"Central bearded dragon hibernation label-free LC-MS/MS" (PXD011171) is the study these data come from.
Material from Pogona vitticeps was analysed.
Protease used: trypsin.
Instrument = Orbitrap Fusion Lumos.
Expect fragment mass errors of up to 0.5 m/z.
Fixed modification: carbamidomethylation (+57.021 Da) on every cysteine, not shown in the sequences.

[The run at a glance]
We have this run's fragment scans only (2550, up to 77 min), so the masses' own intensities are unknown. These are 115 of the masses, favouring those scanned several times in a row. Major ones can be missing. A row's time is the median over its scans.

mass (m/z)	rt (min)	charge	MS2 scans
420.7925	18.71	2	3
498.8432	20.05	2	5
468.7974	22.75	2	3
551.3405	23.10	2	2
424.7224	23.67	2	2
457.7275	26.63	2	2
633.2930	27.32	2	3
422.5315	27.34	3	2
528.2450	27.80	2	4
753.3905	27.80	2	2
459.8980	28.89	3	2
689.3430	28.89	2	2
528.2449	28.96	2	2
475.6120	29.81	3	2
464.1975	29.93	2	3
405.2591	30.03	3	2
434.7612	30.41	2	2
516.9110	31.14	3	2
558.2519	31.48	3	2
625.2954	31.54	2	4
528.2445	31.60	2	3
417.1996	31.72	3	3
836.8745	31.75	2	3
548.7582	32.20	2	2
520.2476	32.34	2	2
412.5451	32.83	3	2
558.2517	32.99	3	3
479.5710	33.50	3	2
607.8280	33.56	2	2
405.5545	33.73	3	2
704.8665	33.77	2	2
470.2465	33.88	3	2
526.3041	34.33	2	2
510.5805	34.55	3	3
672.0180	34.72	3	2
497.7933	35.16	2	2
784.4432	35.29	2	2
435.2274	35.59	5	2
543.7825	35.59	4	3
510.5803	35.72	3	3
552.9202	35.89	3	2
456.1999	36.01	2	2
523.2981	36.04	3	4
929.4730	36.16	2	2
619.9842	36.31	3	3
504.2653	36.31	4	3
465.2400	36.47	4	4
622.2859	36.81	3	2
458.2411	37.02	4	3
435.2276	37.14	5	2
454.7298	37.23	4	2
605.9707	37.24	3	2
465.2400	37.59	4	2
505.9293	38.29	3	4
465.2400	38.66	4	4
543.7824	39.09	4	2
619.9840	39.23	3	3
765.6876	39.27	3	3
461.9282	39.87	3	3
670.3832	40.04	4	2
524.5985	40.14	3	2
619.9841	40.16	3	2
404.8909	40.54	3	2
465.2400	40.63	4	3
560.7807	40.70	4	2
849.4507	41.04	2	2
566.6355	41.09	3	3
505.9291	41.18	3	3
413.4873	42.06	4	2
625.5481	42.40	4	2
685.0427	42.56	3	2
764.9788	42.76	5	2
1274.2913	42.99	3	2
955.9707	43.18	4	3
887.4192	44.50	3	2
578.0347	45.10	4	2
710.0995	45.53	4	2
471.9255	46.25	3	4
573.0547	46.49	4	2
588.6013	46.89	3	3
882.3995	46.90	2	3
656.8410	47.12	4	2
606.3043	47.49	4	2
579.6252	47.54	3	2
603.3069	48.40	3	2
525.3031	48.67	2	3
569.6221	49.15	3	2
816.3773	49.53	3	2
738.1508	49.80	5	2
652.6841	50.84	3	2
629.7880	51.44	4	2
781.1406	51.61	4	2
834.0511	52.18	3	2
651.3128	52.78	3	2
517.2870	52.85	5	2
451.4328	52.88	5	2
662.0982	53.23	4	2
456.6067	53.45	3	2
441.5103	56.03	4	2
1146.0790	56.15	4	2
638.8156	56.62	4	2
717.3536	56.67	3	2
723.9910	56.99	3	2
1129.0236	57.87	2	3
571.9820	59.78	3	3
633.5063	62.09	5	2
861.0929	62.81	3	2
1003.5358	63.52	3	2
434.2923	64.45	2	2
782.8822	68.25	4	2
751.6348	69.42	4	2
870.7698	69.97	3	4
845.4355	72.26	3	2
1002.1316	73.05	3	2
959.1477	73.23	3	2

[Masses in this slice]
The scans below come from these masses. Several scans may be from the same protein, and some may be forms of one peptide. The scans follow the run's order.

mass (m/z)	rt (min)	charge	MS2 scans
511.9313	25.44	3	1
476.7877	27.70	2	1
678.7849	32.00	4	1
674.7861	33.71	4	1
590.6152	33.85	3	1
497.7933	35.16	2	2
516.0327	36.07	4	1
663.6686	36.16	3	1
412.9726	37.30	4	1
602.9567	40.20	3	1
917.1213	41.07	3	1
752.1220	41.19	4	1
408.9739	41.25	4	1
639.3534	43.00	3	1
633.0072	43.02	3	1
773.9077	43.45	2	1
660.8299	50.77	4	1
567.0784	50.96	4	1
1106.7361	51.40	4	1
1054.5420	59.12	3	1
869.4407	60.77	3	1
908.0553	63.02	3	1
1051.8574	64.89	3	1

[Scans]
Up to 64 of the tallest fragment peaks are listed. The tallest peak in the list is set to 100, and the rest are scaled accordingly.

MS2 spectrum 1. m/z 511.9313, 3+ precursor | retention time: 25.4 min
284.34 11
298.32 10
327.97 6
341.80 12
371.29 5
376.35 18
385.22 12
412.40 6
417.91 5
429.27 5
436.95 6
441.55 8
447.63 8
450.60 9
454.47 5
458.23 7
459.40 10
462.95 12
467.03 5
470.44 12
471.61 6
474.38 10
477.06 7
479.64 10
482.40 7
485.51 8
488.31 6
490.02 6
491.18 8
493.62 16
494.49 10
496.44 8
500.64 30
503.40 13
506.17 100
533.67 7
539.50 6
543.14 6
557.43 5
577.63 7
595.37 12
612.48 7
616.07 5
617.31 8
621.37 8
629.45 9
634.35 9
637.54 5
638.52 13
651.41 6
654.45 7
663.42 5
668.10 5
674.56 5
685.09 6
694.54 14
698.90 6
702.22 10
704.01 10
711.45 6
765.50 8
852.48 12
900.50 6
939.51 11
Candidates, best first:
  TRISHSSMQGSSKK, 0.99
Marked peaks:
- b5++, 298.32
- b6++, 341.80
- b3, 371.29
- b7-H2O++, 376.35
- b7++, 385.22
- b4, 458.23
- y9++, 470.44
- y5-H2O, 488.31
- b5, 595.37
- y6-NH3, 617.31
- b12-H2O++, 621.37
- y6, 634.35
- b13++, 694.54
- y7, 765.50
- y8, 852.48
- b8, 900.50
- y9, 939.51

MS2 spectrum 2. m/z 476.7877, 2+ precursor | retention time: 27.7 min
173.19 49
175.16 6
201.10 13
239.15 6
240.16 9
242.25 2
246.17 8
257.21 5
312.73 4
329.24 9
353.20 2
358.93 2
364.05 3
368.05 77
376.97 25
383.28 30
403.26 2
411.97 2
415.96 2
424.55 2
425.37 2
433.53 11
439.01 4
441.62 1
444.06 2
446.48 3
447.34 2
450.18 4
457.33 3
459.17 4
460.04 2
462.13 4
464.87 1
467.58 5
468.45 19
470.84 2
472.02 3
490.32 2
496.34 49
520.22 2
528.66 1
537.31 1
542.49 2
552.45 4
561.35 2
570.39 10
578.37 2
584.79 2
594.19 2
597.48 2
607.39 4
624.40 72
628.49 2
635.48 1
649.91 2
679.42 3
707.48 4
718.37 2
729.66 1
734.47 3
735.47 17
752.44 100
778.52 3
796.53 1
Candidates, best first:
  SIQKIHAR, 0.99
Marked peaks:
- a2, 173.19
- y1, 175.16
- b2, 201.10
- y2, 246.17
- y5++, 312.73
- b3, 329.24
- y6++, 376.97
- y3, 383.28
- y7++, 433.53
- b4, 457.33
- y4, 496.34
- b5-H2O, 552.45
- b5, 570.39
- y5-NH3, 607.39
- y5, 624.40
- a6, 679.42
- b6, 707.48
- y6-H2O, 734.47
- y6-NH3, 735.47
- y6, 752.44
- b7, 778.52

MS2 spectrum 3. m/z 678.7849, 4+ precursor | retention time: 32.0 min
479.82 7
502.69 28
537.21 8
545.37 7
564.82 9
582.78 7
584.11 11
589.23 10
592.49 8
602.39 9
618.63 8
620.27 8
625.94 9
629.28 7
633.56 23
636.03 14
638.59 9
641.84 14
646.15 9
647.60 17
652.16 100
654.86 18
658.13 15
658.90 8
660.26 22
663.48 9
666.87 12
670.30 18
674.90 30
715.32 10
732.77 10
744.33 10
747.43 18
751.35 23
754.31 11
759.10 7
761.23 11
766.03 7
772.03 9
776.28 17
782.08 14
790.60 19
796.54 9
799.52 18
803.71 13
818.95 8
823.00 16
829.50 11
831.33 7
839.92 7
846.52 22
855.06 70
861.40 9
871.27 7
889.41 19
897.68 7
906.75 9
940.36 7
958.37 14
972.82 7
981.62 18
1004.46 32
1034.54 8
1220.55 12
Candidates, best first:
  KM(+15.99)EDCAPADSRESSQPCATDSEKP, 0.90
Marked peaks:
- y18+++, 654.86
- y7, 747.43
- b6, 751.35
- b14-H2O++, 782.08
- y14++, 796.54
- y15++, 839.92
- b15++, 855.06
- y16++, 897.68
- y18++, 981.62
- y9, 1004.46
- b9, 1034.54

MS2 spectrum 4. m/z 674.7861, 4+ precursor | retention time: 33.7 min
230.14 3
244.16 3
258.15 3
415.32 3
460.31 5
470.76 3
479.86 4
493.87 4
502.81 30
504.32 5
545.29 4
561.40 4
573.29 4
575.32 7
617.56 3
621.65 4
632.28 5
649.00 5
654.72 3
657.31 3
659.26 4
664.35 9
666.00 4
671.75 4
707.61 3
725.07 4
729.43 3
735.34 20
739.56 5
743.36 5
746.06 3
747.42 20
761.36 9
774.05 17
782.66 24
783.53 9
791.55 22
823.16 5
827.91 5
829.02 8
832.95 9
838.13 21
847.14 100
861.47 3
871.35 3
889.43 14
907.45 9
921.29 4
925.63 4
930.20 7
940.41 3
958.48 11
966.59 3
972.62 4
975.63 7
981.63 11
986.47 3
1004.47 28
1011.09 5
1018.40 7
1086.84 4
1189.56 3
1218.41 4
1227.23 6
Compared with scan 3, the neutral mass is about 16.00 Da lighter. Recurring here: that scan's y7, y9 and y18++. Shifted by that mass, divided by the ion's charge: scan 3's b6 to 735.34, b9 to 1018.40, b15++ to 847.14.
Candidates, best first:
  KMEDCAPADSRESSQPCATDSEKP, 0.99
Marked peaks:
- y2, 244.16
- y4, 460.31
- y9++, 502.81
- b4, 504.32
- y5, 575.32
- b5, 664.35
- y7-H2O, 729.43
- b6, 735.34
- b13++, 739.56
- y7, 747.42
- b14-H2O++, 774.05
- b14++, 782.66
- b15-H2O++, 838.13
- b15++, 847.14
- y8-H2O, 889.43
- y8, 907.45
- b17++, 975.63
- y18++, 981.63
- y9-H2O, 986.47
- y9, 1004.47
- b18++, 1011.09
- b9, 1018.40
- b22++, 1227.23

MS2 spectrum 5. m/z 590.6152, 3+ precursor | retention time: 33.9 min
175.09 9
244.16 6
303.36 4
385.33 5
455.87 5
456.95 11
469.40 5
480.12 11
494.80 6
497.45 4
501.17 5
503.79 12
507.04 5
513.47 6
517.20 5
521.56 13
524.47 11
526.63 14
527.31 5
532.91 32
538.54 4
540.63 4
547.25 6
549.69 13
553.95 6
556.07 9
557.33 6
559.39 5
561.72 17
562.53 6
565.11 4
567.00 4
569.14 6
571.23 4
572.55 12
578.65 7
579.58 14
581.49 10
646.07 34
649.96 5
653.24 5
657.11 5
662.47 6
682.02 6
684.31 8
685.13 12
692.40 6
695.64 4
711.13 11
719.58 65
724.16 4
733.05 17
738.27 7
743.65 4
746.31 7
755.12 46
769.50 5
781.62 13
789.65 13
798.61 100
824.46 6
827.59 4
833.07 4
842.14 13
Candidates, best first:
  SSSAFDQHHELARER, 0.99
Marked peaks:
- y1 or b2, 175.09
- y7++, 455.87
- b5, 480.12
- y12+++, 503.79
- y8++, 524.47
- y13+++ or b14+++, 532.91
- y14+++, 561.72
- y10++, 646.07
- y11++, 719.58
- y12++, 755.12
- y13++ or b14++, 798.61
- y14++, 842.14

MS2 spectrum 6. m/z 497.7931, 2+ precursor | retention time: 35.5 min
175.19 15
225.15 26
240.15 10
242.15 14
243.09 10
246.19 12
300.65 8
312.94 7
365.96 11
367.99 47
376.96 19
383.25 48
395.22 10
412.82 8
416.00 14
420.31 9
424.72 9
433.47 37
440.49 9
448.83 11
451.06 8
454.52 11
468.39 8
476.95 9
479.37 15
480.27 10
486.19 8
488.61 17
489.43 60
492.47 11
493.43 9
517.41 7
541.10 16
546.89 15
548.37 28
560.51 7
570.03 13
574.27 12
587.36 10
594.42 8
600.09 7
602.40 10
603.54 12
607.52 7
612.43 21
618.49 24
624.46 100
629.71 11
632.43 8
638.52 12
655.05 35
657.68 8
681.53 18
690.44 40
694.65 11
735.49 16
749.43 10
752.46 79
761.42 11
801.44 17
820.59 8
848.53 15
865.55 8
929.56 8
Against scan 2, this peptide measures about 42.01 Da heavier. Recurring here: that scan's y1, y2, y3, y5, y5++, y6, y6++ and y7++. Shifted by that mass: scan 2's b5 to 612.43, b6 to 749.43, b7 to 820.59.
Candidates, best first:
  (+42.01)-SIQKIHAR, 0.99
Marked peaks:
- y1, 175.19
- b2-H2O, 225.15
- y2, 246.19
- y5++, 312.94
- y6++, 376.96
- y3, 383.25
- y7++, 433.47
- y4-NH3, 479.37
- b5-H2O, 594.42
- y5-NH3, 607.52
- b5, 612.43
- y5, 624.46
- y6-NH3, 735.49
- b6, 749.43
- y6, 752.46
- b7, 820.59
- y7-NH3, 848.53
- y7, 865.55

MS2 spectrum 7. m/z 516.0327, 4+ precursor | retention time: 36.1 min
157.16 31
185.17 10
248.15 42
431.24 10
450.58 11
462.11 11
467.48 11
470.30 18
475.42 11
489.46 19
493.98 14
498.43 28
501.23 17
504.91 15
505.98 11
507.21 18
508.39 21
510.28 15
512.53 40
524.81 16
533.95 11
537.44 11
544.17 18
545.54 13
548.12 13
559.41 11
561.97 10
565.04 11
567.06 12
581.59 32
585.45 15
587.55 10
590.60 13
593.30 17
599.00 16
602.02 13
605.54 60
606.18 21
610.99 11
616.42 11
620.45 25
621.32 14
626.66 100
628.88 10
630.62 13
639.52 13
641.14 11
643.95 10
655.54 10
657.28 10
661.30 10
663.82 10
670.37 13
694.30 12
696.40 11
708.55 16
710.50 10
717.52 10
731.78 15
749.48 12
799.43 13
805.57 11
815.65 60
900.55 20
Candidates, best first:
  ALGGKHQIKEVTEAHVDTK, 0.99
Marked peaks:
- a2, 157.16
- b2, 185.17
- y2, 248.15
- y4, 462.11
- b9++, 467.48
- y10++, 565.04
- b11++, 581.59
- b17+++, 605.54
- y17+++, 626.66
- y11++, 628.88
- y6, 670.37
- b13++, 696.40
- y13++, 749.48
- y7, 799.43
- b8, 805.57
- y8, 900.55

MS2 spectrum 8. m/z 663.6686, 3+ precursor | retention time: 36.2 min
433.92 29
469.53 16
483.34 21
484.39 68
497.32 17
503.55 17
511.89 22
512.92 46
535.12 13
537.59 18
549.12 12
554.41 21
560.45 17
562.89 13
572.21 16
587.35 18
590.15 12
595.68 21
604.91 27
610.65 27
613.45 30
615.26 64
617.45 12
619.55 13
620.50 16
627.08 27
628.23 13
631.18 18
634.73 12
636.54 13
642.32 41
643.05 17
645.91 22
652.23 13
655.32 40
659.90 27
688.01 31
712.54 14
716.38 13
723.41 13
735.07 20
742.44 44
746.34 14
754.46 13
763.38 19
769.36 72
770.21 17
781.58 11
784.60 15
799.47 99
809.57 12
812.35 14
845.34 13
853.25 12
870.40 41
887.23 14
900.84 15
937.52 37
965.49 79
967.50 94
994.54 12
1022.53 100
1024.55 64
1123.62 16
Candidates, best first:
  TGNRGEPGPVGPAGSTGPAGPR, 0.99
Marked peaks:
- b9++, 433.92
- b10++, 483.34
- y11++, 484.39
- y5, 497.32
- b11++, 511.89
- y12++, 512.92
- y6, 554.41
- b12++, 560.45
- b6, 615.26
- y7, 655.32
- y16++, 688.01
- y8, 742.44
- b8, 769.36
- b8 isotope, 770.21
- y9, 799.47
- y10, 870.40
- b10, 965.49
- y11, 967.50
- b11, 1022.53
- y12, 1024.55
- y13, 1123.62

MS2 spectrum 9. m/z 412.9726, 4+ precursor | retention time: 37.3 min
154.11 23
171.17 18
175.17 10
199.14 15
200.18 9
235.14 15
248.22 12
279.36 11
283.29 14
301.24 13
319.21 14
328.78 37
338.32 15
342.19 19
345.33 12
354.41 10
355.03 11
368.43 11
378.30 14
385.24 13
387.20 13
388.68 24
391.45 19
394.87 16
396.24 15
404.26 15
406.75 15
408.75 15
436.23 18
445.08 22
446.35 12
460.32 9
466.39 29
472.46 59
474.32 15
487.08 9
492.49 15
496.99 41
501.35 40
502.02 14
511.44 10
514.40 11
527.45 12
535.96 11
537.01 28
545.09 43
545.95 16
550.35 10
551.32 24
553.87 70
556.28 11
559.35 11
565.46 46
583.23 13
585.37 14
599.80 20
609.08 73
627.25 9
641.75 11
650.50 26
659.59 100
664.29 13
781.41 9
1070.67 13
Candidates, best first:
  SM(+15.99)PTSGAIDRVAKATK, 0.99
Marked peaks:
- b2, 235.14
- y2, 248.22
- y3-H2O, 301.24
- y3, 319.21
- prec-H2O++++, 408.75
- y8++, 445.08
- y14+++, 472.46
- y9++, 501.35
- y10++, 537.01
- y11++, 565.46
- y12++, 609.08
- y13++, 659.59
- y15++, 781.41

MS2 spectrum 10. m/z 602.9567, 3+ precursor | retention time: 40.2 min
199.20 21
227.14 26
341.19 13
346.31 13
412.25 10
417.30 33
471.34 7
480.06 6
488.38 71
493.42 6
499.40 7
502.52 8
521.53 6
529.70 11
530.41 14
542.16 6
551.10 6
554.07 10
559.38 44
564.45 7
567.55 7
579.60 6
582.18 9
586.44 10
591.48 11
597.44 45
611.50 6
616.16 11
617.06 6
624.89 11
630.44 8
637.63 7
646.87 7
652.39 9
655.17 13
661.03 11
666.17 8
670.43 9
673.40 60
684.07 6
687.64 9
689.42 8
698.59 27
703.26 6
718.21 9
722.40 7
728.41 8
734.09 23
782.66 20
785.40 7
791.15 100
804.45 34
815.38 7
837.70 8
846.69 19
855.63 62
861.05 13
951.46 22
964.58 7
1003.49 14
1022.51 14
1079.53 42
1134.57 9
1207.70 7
Candidates, best first:
  PENASTKGAFMNAAAGNR, 0.99
Marked peaks:
- a2, 199.20
- b2, 227.14
- b3, 341.19
- y3, 346.31
- b4, 412.25
- y4, 417.30
- y5, 488.38
- b10-H2O++, 493.42
- b5, 499.40
- b10++, 502.52
- y6, 559.38
- b12++, 624.89
- y13++, 655.17
- y7, 673.40
- y14-H2O++, 689.42
- y14++, 698.59
- b15-H2O++, 722.40
- b7, 728.41
- y15++, 734.09
- b8, 785.40
- y16++, 791.15
- y8, 804.45
- y17-H2O++, 846.69
- y17++, 855.63
- y9, 951.46
- b10, 1003.49
- y10, 1022.51
- y11, 1079.53
- b11, 1134.57
- y12, 1207.70

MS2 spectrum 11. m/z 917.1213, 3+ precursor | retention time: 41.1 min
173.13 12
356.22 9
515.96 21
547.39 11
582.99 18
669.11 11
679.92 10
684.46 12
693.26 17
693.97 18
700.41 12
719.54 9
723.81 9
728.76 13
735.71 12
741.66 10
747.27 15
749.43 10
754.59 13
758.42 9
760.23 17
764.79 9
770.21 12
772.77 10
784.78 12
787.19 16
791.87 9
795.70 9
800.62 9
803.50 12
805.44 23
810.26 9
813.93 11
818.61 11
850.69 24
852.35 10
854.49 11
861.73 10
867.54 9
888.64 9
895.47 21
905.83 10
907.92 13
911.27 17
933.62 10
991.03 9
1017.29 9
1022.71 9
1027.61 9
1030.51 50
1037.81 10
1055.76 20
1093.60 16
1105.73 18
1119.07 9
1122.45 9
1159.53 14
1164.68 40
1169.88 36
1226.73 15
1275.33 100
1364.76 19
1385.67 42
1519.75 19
Candidates, best first:
  TVPIEVNQRGQAAPEEPQSSAAAENR, 0.99
Marked peaks:
- a2, 173.13
- y10++, 515.96
- y13-H2O++, 684.46
- y13++, 693.26
- y7-H2O, 700.41
- y14++, 728.76
- y15++, 764.79
- y8, 805.44
- prec-H2O+++, 911.27
- y10, 1030.51
- y21++, 1105.73
- y11, 1159.53
- y22++, 1169.88
- y23++, 1226.73
- y24++, 1275.33
- b13, 1364.76
- y13, 1385.67

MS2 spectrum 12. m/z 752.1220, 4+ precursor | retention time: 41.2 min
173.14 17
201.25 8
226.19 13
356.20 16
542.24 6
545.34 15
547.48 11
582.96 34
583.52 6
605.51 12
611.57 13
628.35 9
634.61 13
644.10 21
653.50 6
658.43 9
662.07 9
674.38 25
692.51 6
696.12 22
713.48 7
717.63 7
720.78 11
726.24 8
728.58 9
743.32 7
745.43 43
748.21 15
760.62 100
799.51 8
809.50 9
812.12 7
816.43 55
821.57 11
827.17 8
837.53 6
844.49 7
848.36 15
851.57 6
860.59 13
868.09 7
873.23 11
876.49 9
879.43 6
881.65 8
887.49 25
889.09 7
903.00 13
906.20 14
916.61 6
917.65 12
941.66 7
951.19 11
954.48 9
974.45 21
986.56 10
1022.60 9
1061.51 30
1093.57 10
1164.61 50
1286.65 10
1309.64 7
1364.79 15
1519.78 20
Against scan 11, the neutral mass is about 256.12 Da heavier. Shared peaks include scan 11's b13. Moved by the same mass, divided by the ion's charge: that scan's y8 to 1061.51 (y11 here), y10 to 1286.65 (y13 here), y10++ to 644.10 (y13++ here), y13++ to 821.57 (y16++ here).
Candidates, best first:
  TVPIEVNQRGQAAPEEPQSSAAAENRAQG, 0.99
Marked peaks:
- a2, 173.14
- b2, 201.25
- y5, 545.34
- y13++, 644.10
- y6, 674.38
- y7, 745.43
- y8-NH3, 799.51
- y8, 816.43
- y16++, 821.57
- b16-H2O++, 851.57
- b16++, 860.59
- b8, 881.65
- y9, 887.49
- y10, 974.45
- y11, 1061.51
- y13, 1286.65
- b13, 1364.79

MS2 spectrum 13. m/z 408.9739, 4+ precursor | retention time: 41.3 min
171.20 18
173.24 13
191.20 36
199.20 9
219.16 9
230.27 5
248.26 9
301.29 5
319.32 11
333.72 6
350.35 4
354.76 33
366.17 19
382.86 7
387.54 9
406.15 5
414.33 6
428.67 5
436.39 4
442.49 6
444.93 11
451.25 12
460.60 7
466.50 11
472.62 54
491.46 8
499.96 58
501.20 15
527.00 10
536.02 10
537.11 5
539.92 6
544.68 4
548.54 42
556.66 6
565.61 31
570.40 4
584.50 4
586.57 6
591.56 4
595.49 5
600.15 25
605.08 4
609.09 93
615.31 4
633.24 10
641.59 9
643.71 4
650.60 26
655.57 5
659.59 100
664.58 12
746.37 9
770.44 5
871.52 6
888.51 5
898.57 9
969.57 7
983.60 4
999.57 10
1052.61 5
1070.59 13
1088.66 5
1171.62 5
Against scan 9, this peptide measures about 15.99 Da lighter. Recurring here: scan 9's y2, y3, y8++, y11++, y12++, y13++ and y14+++. Moved by the same mass: that scan's b2 to 219.16.
Candidates, best first:
  SMPTSGAIDRVAKATK, 0.99
Marked peaks:
- a2, 191.20
- b2, 219.16
- y2-H2O, 230.27
- y2, 248.26
- y3-H2O, 301.29
- y3, 319.32
- y7++, 387.54
- y8++, 444.93
- y14+++, 472.62
- b10-H2O++, 499.96
- y11++, 565.61
- y12++, 609.09
- y13-H2O++, 650.60
- y13++, 659.59
- y8-NH3, 871.52
- y8, 888.51
- y9-H2O, 983.60

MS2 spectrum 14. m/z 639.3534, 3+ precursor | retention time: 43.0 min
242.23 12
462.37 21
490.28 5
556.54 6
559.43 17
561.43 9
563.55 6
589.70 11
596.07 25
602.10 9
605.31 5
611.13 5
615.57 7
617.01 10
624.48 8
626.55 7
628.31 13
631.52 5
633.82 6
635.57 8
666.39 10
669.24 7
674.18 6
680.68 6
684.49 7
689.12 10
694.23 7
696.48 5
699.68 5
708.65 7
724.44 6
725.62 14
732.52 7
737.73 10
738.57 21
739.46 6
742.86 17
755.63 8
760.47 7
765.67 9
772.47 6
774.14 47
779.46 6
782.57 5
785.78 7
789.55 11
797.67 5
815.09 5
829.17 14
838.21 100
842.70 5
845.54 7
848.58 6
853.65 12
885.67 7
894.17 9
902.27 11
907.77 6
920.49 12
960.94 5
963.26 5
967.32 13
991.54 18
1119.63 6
Candidates, best first:
  IQKAVEQKACNCLLLK, 0.99
Marked peaks:
- b2 or y2-H2O, 242.23
- y10++, 624.48
- y5-H2O, 628.31
- y11++, 689.12
- y12++, 738.57
- y6, 760.47
- b13++, 772.47
- y13++, 774.14
- b7-H2O, 779.46
- b7, 797.67
- b14++ or y14-H2O++, 829.17
- y14++, 838.21
- b15++, 885.67
- y15++, 902.27
- y7, 920.49
- y8, 991.54
- y9, 1119.63

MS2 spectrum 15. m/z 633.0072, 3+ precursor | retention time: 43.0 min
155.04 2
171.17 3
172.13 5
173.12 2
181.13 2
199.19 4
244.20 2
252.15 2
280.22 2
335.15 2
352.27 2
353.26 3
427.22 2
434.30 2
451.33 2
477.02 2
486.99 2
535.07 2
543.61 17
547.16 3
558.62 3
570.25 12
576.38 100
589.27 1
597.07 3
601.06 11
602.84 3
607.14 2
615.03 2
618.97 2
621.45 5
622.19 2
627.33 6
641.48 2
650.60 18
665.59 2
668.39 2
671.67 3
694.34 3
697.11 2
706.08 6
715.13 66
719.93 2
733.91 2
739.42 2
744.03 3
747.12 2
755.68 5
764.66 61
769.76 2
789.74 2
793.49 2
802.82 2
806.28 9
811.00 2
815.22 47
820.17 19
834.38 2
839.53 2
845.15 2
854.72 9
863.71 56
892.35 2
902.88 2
Candidates, best first:
  GNPTVEVDLHTAKGRFR, 0.99
Marked peaks:
- b2, 172.13
- y8++, 486.99
- y9++, 543.61
- a6 or y15-H2O+++, 570.25
- y15+++, 576.38
- y10++, 601.06
- y11++, 650.60
- y12++, 715.13
- y13++, 764.66
- y14-H2O++ or y14-NH3++, 806.28
- y14++, 815.22
- y15-H2O++, 854.72
- y15++, 863.71

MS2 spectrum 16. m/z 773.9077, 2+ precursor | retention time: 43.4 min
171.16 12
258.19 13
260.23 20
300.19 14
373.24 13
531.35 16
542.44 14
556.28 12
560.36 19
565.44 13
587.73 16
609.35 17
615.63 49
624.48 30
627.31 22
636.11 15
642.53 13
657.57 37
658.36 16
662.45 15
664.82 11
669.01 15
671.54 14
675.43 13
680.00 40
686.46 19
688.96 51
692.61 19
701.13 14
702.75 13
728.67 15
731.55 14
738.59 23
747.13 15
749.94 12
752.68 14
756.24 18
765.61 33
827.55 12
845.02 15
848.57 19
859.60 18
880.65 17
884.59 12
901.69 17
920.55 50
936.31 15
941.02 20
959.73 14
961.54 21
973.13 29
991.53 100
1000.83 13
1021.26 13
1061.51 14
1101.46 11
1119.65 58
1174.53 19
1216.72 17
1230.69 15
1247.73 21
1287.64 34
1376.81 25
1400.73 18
Against scan 14, the neutral mass is about 369.24 Da lighter. Recurring here: that scan's y7, y8, y9, y10++, y11++ and y12++.
Candidates, best first:
  AVEQKACNCLLLK, 0.99
Marked peaks:
- b2, 171.16
- y2, 260.23
- b3, 300.19
- y3, 373.24
- b5, 556.28
- y9++, 560.36
- b6-H2O, 609.35
- y10++, 624.48
- b6, 627.31
- y11-H2O++, 680.00
- y11++, 688.96
- y12++, 738.59
- y7, 920.55
- y8, 991.53
- b9, 1061.51
- y9, 1119.65
- b10, 1174.53
- y10-NH3, 1230.69
- y10, 1247.73
- b11, 1287.64
- y11, 1376.81
- b12, 1400.73

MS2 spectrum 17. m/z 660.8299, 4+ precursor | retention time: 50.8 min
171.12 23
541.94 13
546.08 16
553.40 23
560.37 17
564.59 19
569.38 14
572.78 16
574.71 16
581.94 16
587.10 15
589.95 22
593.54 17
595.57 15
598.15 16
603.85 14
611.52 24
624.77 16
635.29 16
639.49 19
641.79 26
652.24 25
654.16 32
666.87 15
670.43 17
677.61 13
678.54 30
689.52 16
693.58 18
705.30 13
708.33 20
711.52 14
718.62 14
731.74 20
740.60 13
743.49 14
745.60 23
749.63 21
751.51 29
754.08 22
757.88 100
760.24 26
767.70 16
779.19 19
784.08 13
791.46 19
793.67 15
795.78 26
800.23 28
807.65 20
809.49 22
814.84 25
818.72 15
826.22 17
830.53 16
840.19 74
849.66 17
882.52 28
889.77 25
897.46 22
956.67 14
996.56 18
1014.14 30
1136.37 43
Candidates, best first:
  VVGNPFDFKTEQGPQVDESQYKK, 0.98
Marked peaks:
- a2, 171.12
- b10++, 553.40
- y10++, 611.52
- y19+++, 757.88
- y7, 897.46
- y16++, 956.67
- y8, 996.56
- y17++, 1014.14
- y19++, 1136.37

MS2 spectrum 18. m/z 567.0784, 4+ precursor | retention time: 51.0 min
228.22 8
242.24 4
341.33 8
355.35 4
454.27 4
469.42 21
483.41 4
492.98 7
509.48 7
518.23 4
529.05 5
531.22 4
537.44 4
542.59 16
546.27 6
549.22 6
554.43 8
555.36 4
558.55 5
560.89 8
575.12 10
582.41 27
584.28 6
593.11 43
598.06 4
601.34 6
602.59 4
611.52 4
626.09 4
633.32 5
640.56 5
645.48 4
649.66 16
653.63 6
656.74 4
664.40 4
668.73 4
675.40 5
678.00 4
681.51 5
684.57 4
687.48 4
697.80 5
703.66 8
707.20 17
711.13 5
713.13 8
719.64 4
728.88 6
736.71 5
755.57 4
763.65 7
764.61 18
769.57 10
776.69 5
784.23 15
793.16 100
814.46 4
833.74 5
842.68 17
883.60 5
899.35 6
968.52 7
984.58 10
Candidates, best first:
  VQIQIVGDDLTVTNPKRIQK, 0.99
Marked peaks:
- b2, 228.22
- b3, 341.33
- b4, 469.42
- y9++, 542.59
- a5, 554.43
- b5, 582.41
- y10++, 593.11
- y11++, 649.66
- b6, 681.51
- y12++, 707.20
- y13++, 764.61
- y6, 769.57
- y14-H2O++, 784.23
- y14++, 793.16
- y15++, 842.68
- y7, 883.60
- b9, 968.52
- y8, 984.58

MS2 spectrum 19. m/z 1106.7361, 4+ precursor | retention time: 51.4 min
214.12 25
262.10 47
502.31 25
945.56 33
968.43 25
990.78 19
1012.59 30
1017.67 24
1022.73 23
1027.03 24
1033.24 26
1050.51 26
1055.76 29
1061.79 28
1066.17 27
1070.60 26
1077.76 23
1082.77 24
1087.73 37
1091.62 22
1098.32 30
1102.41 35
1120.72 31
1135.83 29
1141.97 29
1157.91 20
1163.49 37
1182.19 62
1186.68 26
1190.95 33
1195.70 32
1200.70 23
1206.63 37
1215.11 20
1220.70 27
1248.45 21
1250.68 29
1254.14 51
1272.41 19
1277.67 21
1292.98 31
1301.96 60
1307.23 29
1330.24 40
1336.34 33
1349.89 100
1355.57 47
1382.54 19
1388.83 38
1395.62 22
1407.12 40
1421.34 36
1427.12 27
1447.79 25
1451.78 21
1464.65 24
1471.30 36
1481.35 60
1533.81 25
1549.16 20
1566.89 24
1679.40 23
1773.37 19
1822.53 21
Candidates, best first:
  QIYDPKYCPQGNPGEAANAARNVDGNSAHYYYYEEGVDQ, 0.90
Marked peaks:
- a2, 214.12
- y2, 262.10
- b4-H2O, 502.31
- b17++, 945.56
- b8-H2O, 1050.51
- prec-H2O++++, 1102.41
- b35+++, 1336.34
- b36+++, 1355.57
- b12, 1464.65
- b28-H2O++, 1471.30
- a13, 1533.81
- b29++, 1549.16

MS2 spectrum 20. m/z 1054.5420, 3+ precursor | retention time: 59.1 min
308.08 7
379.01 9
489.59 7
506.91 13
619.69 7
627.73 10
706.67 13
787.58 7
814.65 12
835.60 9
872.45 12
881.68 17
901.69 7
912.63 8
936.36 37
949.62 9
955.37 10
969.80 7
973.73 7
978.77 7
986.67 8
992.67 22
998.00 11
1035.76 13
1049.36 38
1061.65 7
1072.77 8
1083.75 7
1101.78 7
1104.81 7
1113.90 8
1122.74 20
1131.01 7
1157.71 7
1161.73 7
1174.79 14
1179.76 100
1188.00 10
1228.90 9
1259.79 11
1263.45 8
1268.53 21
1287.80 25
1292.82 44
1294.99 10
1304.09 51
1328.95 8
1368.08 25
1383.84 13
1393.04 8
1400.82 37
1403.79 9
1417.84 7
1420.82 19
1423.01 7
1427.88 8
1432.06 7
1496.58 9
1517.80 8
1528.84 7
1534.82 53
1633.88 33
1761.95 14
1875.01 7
Against scan 16, this peptide measures about 1614.80 Da heavier. The peaks in common include scan 16's b6, b9, b10, b11 and b12. Moved by the same mass, divided by the ion's charge: scan 16's y2 to 1875.01 (y17 here), y9++ to 1368.08 (y24++ here), y10++ to 1432.06 (y25++ here), y11++ to 1496.58 (y26++ here).
Candidates, best first:
  AVEQKACNCLLLKVNQIGSVTESIQACK, 0.99
Marked peaks:
- y5, 619.69
- b6, 627.73
- y6, 706.67
- b7, 787.58
- b14++, 814.65
- y7, 835.60
- y16++, 881.68
- b8, 901.69
- y24+++, 912.63
- y26+++, 998.00
- y9, 1035.76
- b9, 1061.65
- b20++, 1113.90
- y10, 1122.74
- b10-NH3, 1157.71
- y11-H2O, 1161.73
- b10, 1174.79
- y11, 1179.76
- b22++, 1228.90
- b23-H2O++, 1263.45
- y22++, 1268.53
- b11, 1287.80
- y12, 1292.82
- y23-H2O++, 1294.99
- y23++, 1304.09
- b24++, 1328.95
- y24++, 1368.08
- b12-NH3 or b25-H2O++, 1383.84
- b25++, 1393.04
- b12, 1400.82
- y13-NH3, 1403.79
- y13, 1420.82
- y25-H2O++, 1423.01
- y25++, 1432.06
- y26++, 1496.58
- y14-NH3, 1517.80
- b13, 1528.84
- y14, 1534.82
- y15, 1633.88
- y16, 1761.95
- y17, 1875.01

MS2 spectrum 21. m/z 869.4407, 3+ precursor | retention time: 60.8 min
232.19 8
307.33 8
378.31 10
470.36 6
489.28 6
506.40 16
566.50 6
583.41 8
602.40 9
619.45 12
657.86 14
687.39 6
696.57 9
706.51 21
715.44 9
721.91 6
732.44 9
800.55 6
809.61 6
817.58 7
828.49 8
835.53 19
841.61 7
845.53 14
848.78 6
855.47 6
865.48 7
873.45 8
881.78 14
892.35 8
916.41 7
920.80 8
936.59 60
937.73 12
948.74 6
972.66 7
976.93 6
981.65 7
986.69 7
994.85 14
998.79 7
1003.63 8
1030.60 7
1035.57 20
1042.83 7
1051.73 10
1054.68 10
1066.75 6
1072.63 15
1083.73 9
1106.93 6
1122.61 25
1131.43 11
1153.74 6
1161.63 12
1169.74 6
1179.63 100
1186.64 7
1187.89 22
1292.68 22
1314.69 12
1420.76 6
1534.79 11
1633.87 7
Candidates, best first:
  ACNCLLLKVNQIGSVTESLQACK, 0.50
  ACNCLLLKVNQIGSVTESIQACK, 0.50
The sequence fits with Ile and with Leu.
Marked peaks (top candidate):
- b2, 232.19
- y2, 307.33
- y3, 378.31
- y4, 506.40
- y5-NH3 or b5-NH3, 602.40
- y5 or b5, 619.45
- y6, 706.51
- b6-NH3, 715.44
- b6, 732.44
- b7-NH3, 828.49
- y7, 835.53
- b7, 845.53
- y16++, 881.78
- y8, 936.59
- y8 isotope, 937.73
- y18++ or b18++, 994.85
- y9, 1035.57
- b9-H2O, 1054.68
- b9, 1072.63
- y10, 1122.61
- y20++, 1131.43
- y11-H2O, 1161.63
- b10-NH3, 1169.74
- y11, 1179.63
- b10, 1186.64
- y12, 1292.68
- b11, 1314.69
- y13, 1420.76
- y14, 1534.79
- y15, 1633.87

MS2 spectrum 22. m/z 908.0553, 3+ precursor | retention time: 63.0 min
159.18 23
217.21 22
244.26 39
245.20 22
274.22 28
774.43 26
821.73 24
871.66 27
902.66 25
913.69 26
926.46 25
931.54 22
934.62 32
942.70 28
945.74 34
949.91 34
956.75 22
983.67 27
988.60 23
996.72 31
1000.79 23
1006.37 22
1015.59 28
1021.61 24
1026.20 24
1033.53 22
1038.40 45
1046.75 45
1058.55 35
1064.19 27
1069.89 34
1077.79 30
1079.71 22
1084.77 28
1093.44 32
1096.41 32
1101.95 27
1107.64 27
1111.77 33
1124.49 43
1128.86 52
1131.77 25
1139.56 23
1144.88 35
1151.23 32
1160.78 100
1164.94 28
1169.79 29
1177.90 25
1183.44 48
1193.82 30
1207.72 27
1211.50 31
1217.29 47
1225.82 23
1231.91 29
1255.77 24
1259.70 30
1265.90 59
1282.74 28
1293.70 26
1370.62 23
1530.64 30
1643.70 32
Candidates, best first:
  SADEPMTTFVLCNECGNRWKFC, 0.90
Marked peaks:
- b3, 274.22
- y14++, 945.74
- y16++, 1046.75
- b10, 1079.71
- y17++, 1111.77
- y18++, 1160.78
- y20++, 1282.74
- y10, 1370.62
- y11, 1530.64
- y12, 1643.70

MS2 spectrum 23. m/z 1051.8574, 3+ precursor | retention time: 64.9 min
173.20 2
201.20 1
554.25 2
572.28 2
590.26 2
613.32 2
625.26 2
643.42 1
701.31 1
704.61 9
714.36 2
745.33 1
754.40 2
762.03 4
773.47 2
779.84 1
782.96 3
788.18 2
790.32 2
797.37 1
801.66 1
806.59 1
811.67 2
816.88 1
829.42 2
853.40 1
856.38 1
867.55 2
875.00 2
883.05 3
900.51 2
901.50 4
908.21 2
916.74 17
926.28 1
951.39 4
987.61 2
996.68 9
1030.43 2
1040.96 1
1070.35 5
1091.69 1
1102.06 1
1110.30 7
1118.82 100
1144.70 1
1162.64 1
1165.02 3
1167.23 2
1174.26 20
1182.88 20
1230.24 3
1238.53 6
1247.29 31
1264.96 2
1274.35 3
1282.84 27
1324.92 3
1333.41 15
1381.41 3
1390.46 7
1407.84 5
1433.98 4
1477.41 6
Candidates, best first:
  SLSSNTAEQPFCPLVDNWRPLQPLNNR, 0.99
Marked peaks:
- b6-H2O, 572.28
- y11++, 704.61
- y12++, 762.03
- b8-NH3, 773.47
- b9-NH3, 901.50
- y15++, 916.74
- y8, 951.39
- y16++, 996.68
- y17++, 1070.35
- y18++, 1118.82
- y19++, 1182.88
- y20++, 1247.29
- y21++, 1282.84
- y22++, 1333.41
- y23-H2O++, 1381.41
- y23++, 1390.46
- y11, 1407.84
- y24++, 1433.98
- y25++, 1477.41

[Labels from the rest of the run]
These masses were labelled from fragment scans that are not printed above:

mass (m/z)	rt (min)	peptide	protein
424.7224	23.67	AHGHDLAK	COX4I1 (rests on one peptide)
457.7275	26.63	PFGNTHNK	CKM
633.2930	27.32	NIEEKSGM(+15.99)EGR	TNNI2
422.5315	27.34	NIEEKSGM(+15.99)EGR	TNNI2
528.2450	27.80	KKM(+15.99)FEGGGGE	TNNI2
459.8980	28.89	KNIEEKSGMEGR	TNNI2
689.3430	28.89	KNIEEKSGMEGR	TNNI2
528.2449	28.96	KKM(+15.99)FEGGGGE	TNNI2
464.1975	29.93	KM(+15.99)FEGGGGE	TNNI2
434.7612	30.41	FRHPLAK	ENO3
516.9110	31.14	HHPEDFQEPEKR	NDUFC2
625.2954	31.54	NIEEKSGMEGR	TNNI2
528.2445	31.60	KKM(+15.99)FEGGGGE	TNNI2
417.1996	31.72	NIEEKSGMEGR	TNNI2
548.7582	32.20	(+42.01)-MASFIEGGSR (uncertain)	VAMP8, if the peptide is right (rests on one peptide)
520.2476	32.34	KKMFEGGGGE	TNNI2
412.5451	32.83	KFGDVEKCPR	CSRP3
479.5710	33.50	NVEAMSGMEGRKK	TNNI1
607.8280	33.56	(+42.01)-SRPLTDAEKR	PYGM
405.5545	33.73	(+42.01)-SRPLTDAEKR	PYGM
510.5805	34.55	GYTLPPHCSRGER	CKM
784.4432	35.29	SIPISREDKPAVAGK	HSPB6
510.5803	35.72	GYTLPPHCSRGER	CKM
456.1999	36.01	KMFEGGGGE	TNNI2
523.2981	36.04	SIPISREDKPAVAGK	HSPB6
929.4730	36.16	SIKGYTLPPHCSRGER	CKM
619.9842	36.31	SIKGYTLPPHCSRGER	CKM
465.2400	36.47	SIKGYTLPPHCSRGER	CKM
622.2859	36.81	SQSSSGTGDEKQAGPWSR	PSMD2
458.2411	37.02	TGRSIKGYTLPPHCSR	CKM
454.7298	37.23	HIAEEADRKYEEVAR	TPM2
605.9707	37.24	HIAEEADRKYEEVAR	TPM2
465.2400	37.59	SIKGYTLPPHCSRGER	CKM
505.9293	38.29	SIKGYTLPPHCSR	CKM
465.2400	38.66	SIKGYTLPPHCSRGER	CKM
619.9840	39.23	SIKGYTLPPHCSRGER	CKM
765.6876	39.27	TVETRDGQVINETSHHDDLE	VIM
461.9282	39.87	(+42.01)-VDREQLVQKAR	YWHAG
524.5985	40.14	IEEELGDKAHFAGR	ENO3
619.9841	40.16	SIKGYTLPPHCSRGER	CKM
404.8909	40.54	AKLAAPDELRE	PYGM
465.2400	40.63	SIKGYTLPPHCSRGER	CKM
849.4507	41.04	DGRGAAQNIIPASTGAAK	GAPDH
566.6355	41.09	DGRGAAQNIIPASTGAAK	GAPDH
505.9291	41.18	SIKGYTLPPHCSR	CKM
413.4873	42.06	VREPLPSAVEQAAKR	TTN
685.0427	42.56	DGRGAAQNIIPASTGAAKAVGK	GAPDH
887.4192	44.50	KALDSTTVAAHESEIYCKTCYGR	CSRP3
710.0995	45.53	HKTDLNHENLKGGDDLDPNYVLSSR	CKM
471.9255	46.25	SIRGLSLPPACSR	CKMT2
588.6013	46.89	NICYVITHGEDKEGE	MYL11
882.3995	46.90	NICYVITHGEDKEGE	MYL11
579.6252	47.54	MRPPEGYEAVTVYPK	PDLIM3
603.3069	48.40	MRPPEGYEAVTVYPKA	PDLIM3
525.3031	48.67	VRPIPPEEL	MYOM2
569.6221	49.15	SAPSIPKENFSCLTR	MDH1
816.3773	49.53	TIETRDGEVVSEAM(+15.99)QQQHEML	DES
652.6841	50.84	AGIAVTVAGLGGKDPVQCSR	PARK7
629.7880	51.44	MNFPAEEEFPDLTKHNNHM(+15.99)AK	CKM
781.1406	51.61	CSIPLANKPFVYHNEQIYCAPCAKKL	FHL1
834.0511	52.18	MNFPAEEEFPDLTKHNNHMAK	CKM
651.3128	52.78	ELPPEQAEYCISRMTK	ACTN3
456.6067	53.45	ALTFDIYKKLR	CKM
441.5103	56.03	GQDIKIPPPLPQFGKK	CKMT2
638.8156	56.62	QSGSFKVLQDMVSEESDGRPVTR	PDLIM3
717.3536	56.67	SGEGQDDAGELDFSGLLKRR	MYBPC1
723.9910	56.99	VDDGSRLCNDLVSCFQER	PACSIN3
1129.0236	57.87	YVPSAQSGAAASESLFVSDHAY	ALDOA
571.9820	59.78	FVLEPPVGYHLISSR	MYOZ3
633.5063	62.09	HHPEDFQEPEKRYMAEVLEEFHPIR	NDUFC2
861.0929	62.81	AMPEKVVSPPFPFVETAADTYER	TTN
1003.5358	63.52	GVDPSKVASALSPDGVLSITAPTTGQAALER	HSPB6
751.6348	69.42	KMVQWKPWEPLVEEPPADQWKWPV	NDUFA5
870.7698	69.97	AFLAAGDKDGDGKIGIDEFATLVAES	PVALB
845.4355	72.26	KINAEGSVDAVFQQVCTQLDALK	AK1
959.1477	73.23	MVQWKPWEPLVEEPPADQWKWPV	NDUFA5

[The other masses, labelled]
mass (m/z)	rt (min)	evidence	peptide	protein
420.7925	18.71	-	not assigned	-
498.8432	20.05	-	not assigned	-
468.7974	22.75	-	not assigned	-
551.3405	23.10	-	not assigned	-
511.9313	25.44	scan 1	TRISHSSMQGSSKK	LMNA
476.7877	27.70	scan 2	SIQKIHAR	ENO3
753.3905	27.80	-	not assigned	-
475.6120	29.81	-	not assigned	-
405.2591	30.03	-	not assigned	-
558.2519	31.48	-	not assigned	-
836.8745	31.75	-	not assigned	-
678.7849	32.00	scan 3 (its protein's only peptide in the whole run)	KM(+15.99)EDCAPADSRESSQPCATDSEKP	SERPINF2 (rests on one peptide)
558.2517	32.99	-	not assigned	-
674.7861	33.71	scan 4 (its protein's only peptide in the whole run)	KMEDCAPADSRESSQPCATDSEKP	SERPINF2 (rests on one peptide)
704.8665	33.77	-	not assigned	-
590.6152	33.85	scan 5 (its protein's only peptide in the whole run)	SSSAFDQHHELARER	BCKDK (rests on one peptide)
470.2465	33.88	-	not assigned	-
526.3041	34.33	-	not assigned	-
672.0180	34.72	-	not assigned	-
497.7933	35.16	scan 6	(+42.01)-SIQKIHAR	ENO3
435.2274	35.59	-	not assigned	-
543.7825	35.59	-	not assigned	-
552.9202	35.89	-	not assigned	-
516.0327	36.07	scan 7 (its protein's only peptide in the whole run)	ALGGKHQIKEVTEAHVDTK	GATD3 (rests on one peptide)
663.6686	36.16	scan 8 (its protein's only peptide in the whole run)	TGNRGEPGPVGPAGSTGPAGPR	COL1A2 (rests on one peptide)
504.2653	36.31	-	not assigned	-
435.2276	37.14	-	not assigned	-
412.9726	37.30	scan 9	SM(+15.99)PTSGAIDRVAKATK	PGM1
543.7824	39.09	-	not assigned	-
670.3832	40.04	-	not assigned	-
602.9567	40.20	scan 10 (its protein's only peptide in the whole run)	PENASTKGAFMNAAAGNR	CCT4 (rests on one peptide)
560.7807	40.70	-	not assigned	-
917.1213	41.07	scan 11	TVPIEVNQRGQAAPEEPQSSAAAENR	Stress-induced protein 1-like (A0ABM5ELZ5)
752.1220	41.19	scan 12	TVPIEVNQRGQAAPEEPQSSAAAENRAQG	Stress-induced protein 1-like (A0ABM5ELZ5)
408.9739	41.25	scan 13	SMPTSGAIDRVAKATK	PGM1
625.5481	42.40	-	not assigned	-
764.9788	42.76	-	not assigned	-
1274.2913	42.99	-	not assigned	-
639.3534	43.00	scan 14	IQKAVEQKACNCLLLK	ENO3
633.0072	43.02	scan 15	GNPTVEVDLHTAKGRFR	ENO3
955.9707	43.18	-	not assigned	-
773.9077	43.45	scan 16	AVEQKACNCLLLK	ENO3
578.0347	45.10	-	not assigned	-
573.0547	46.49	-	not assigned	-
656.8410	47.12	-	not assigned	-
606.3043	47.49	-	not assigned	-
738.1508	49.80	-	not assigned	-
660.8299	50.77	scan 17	VVGNPFDFKTEQGPQVDESQYKK	ALDH2
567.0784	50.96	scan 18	VQIQIVGDDLTVTNPKRIQK	ENO3
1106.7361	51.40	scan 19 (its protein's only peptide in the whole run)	QIYDPKYCPQGNPGEAANAARNVDGNSAHYYYYEEGVDQ	CNN2 (rests on one peptide)
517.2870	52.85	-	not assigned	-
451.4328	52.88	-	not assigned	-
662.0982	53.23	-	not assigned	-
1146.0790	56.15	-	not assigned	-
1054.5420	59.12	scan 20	AVEQKACNCLLLKVNQIGSVTESIQACK	ENO3
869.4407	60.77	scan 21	ACNCLLLKVNQIGSVTESLQACK (I or L uncertain)	ENO3
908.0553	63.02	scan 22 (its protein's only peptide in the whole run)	SADEPMTTFVLCNECGNRWKFC	TCEA3 (rests on one peptide)
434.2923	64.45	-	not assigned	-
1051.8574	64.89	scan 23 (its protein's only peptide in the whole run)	SLSSNTAEQPFCPLVDNWRPLQPLNNR	Carbonic anhydrase (A0A6J0UZP5) (rests on one peptide)
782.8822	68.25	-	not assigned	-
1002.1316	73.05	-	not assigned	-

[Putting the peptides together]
- Scans 2, 6, 14, 15, 16, 18, 20 and 21: 7 peptides of Beta-enolase (ENO3, A0ABM5EJR9). These scans cover residues 2-9, 16-32 and 311-358 of its 434 residues.
- Scans 11 and 12: 2 peptides of Stress-induced protein 1-like (LOC110090600, A0ABM5ELZ5). These scans cover residues 154-182 of its 182 residues.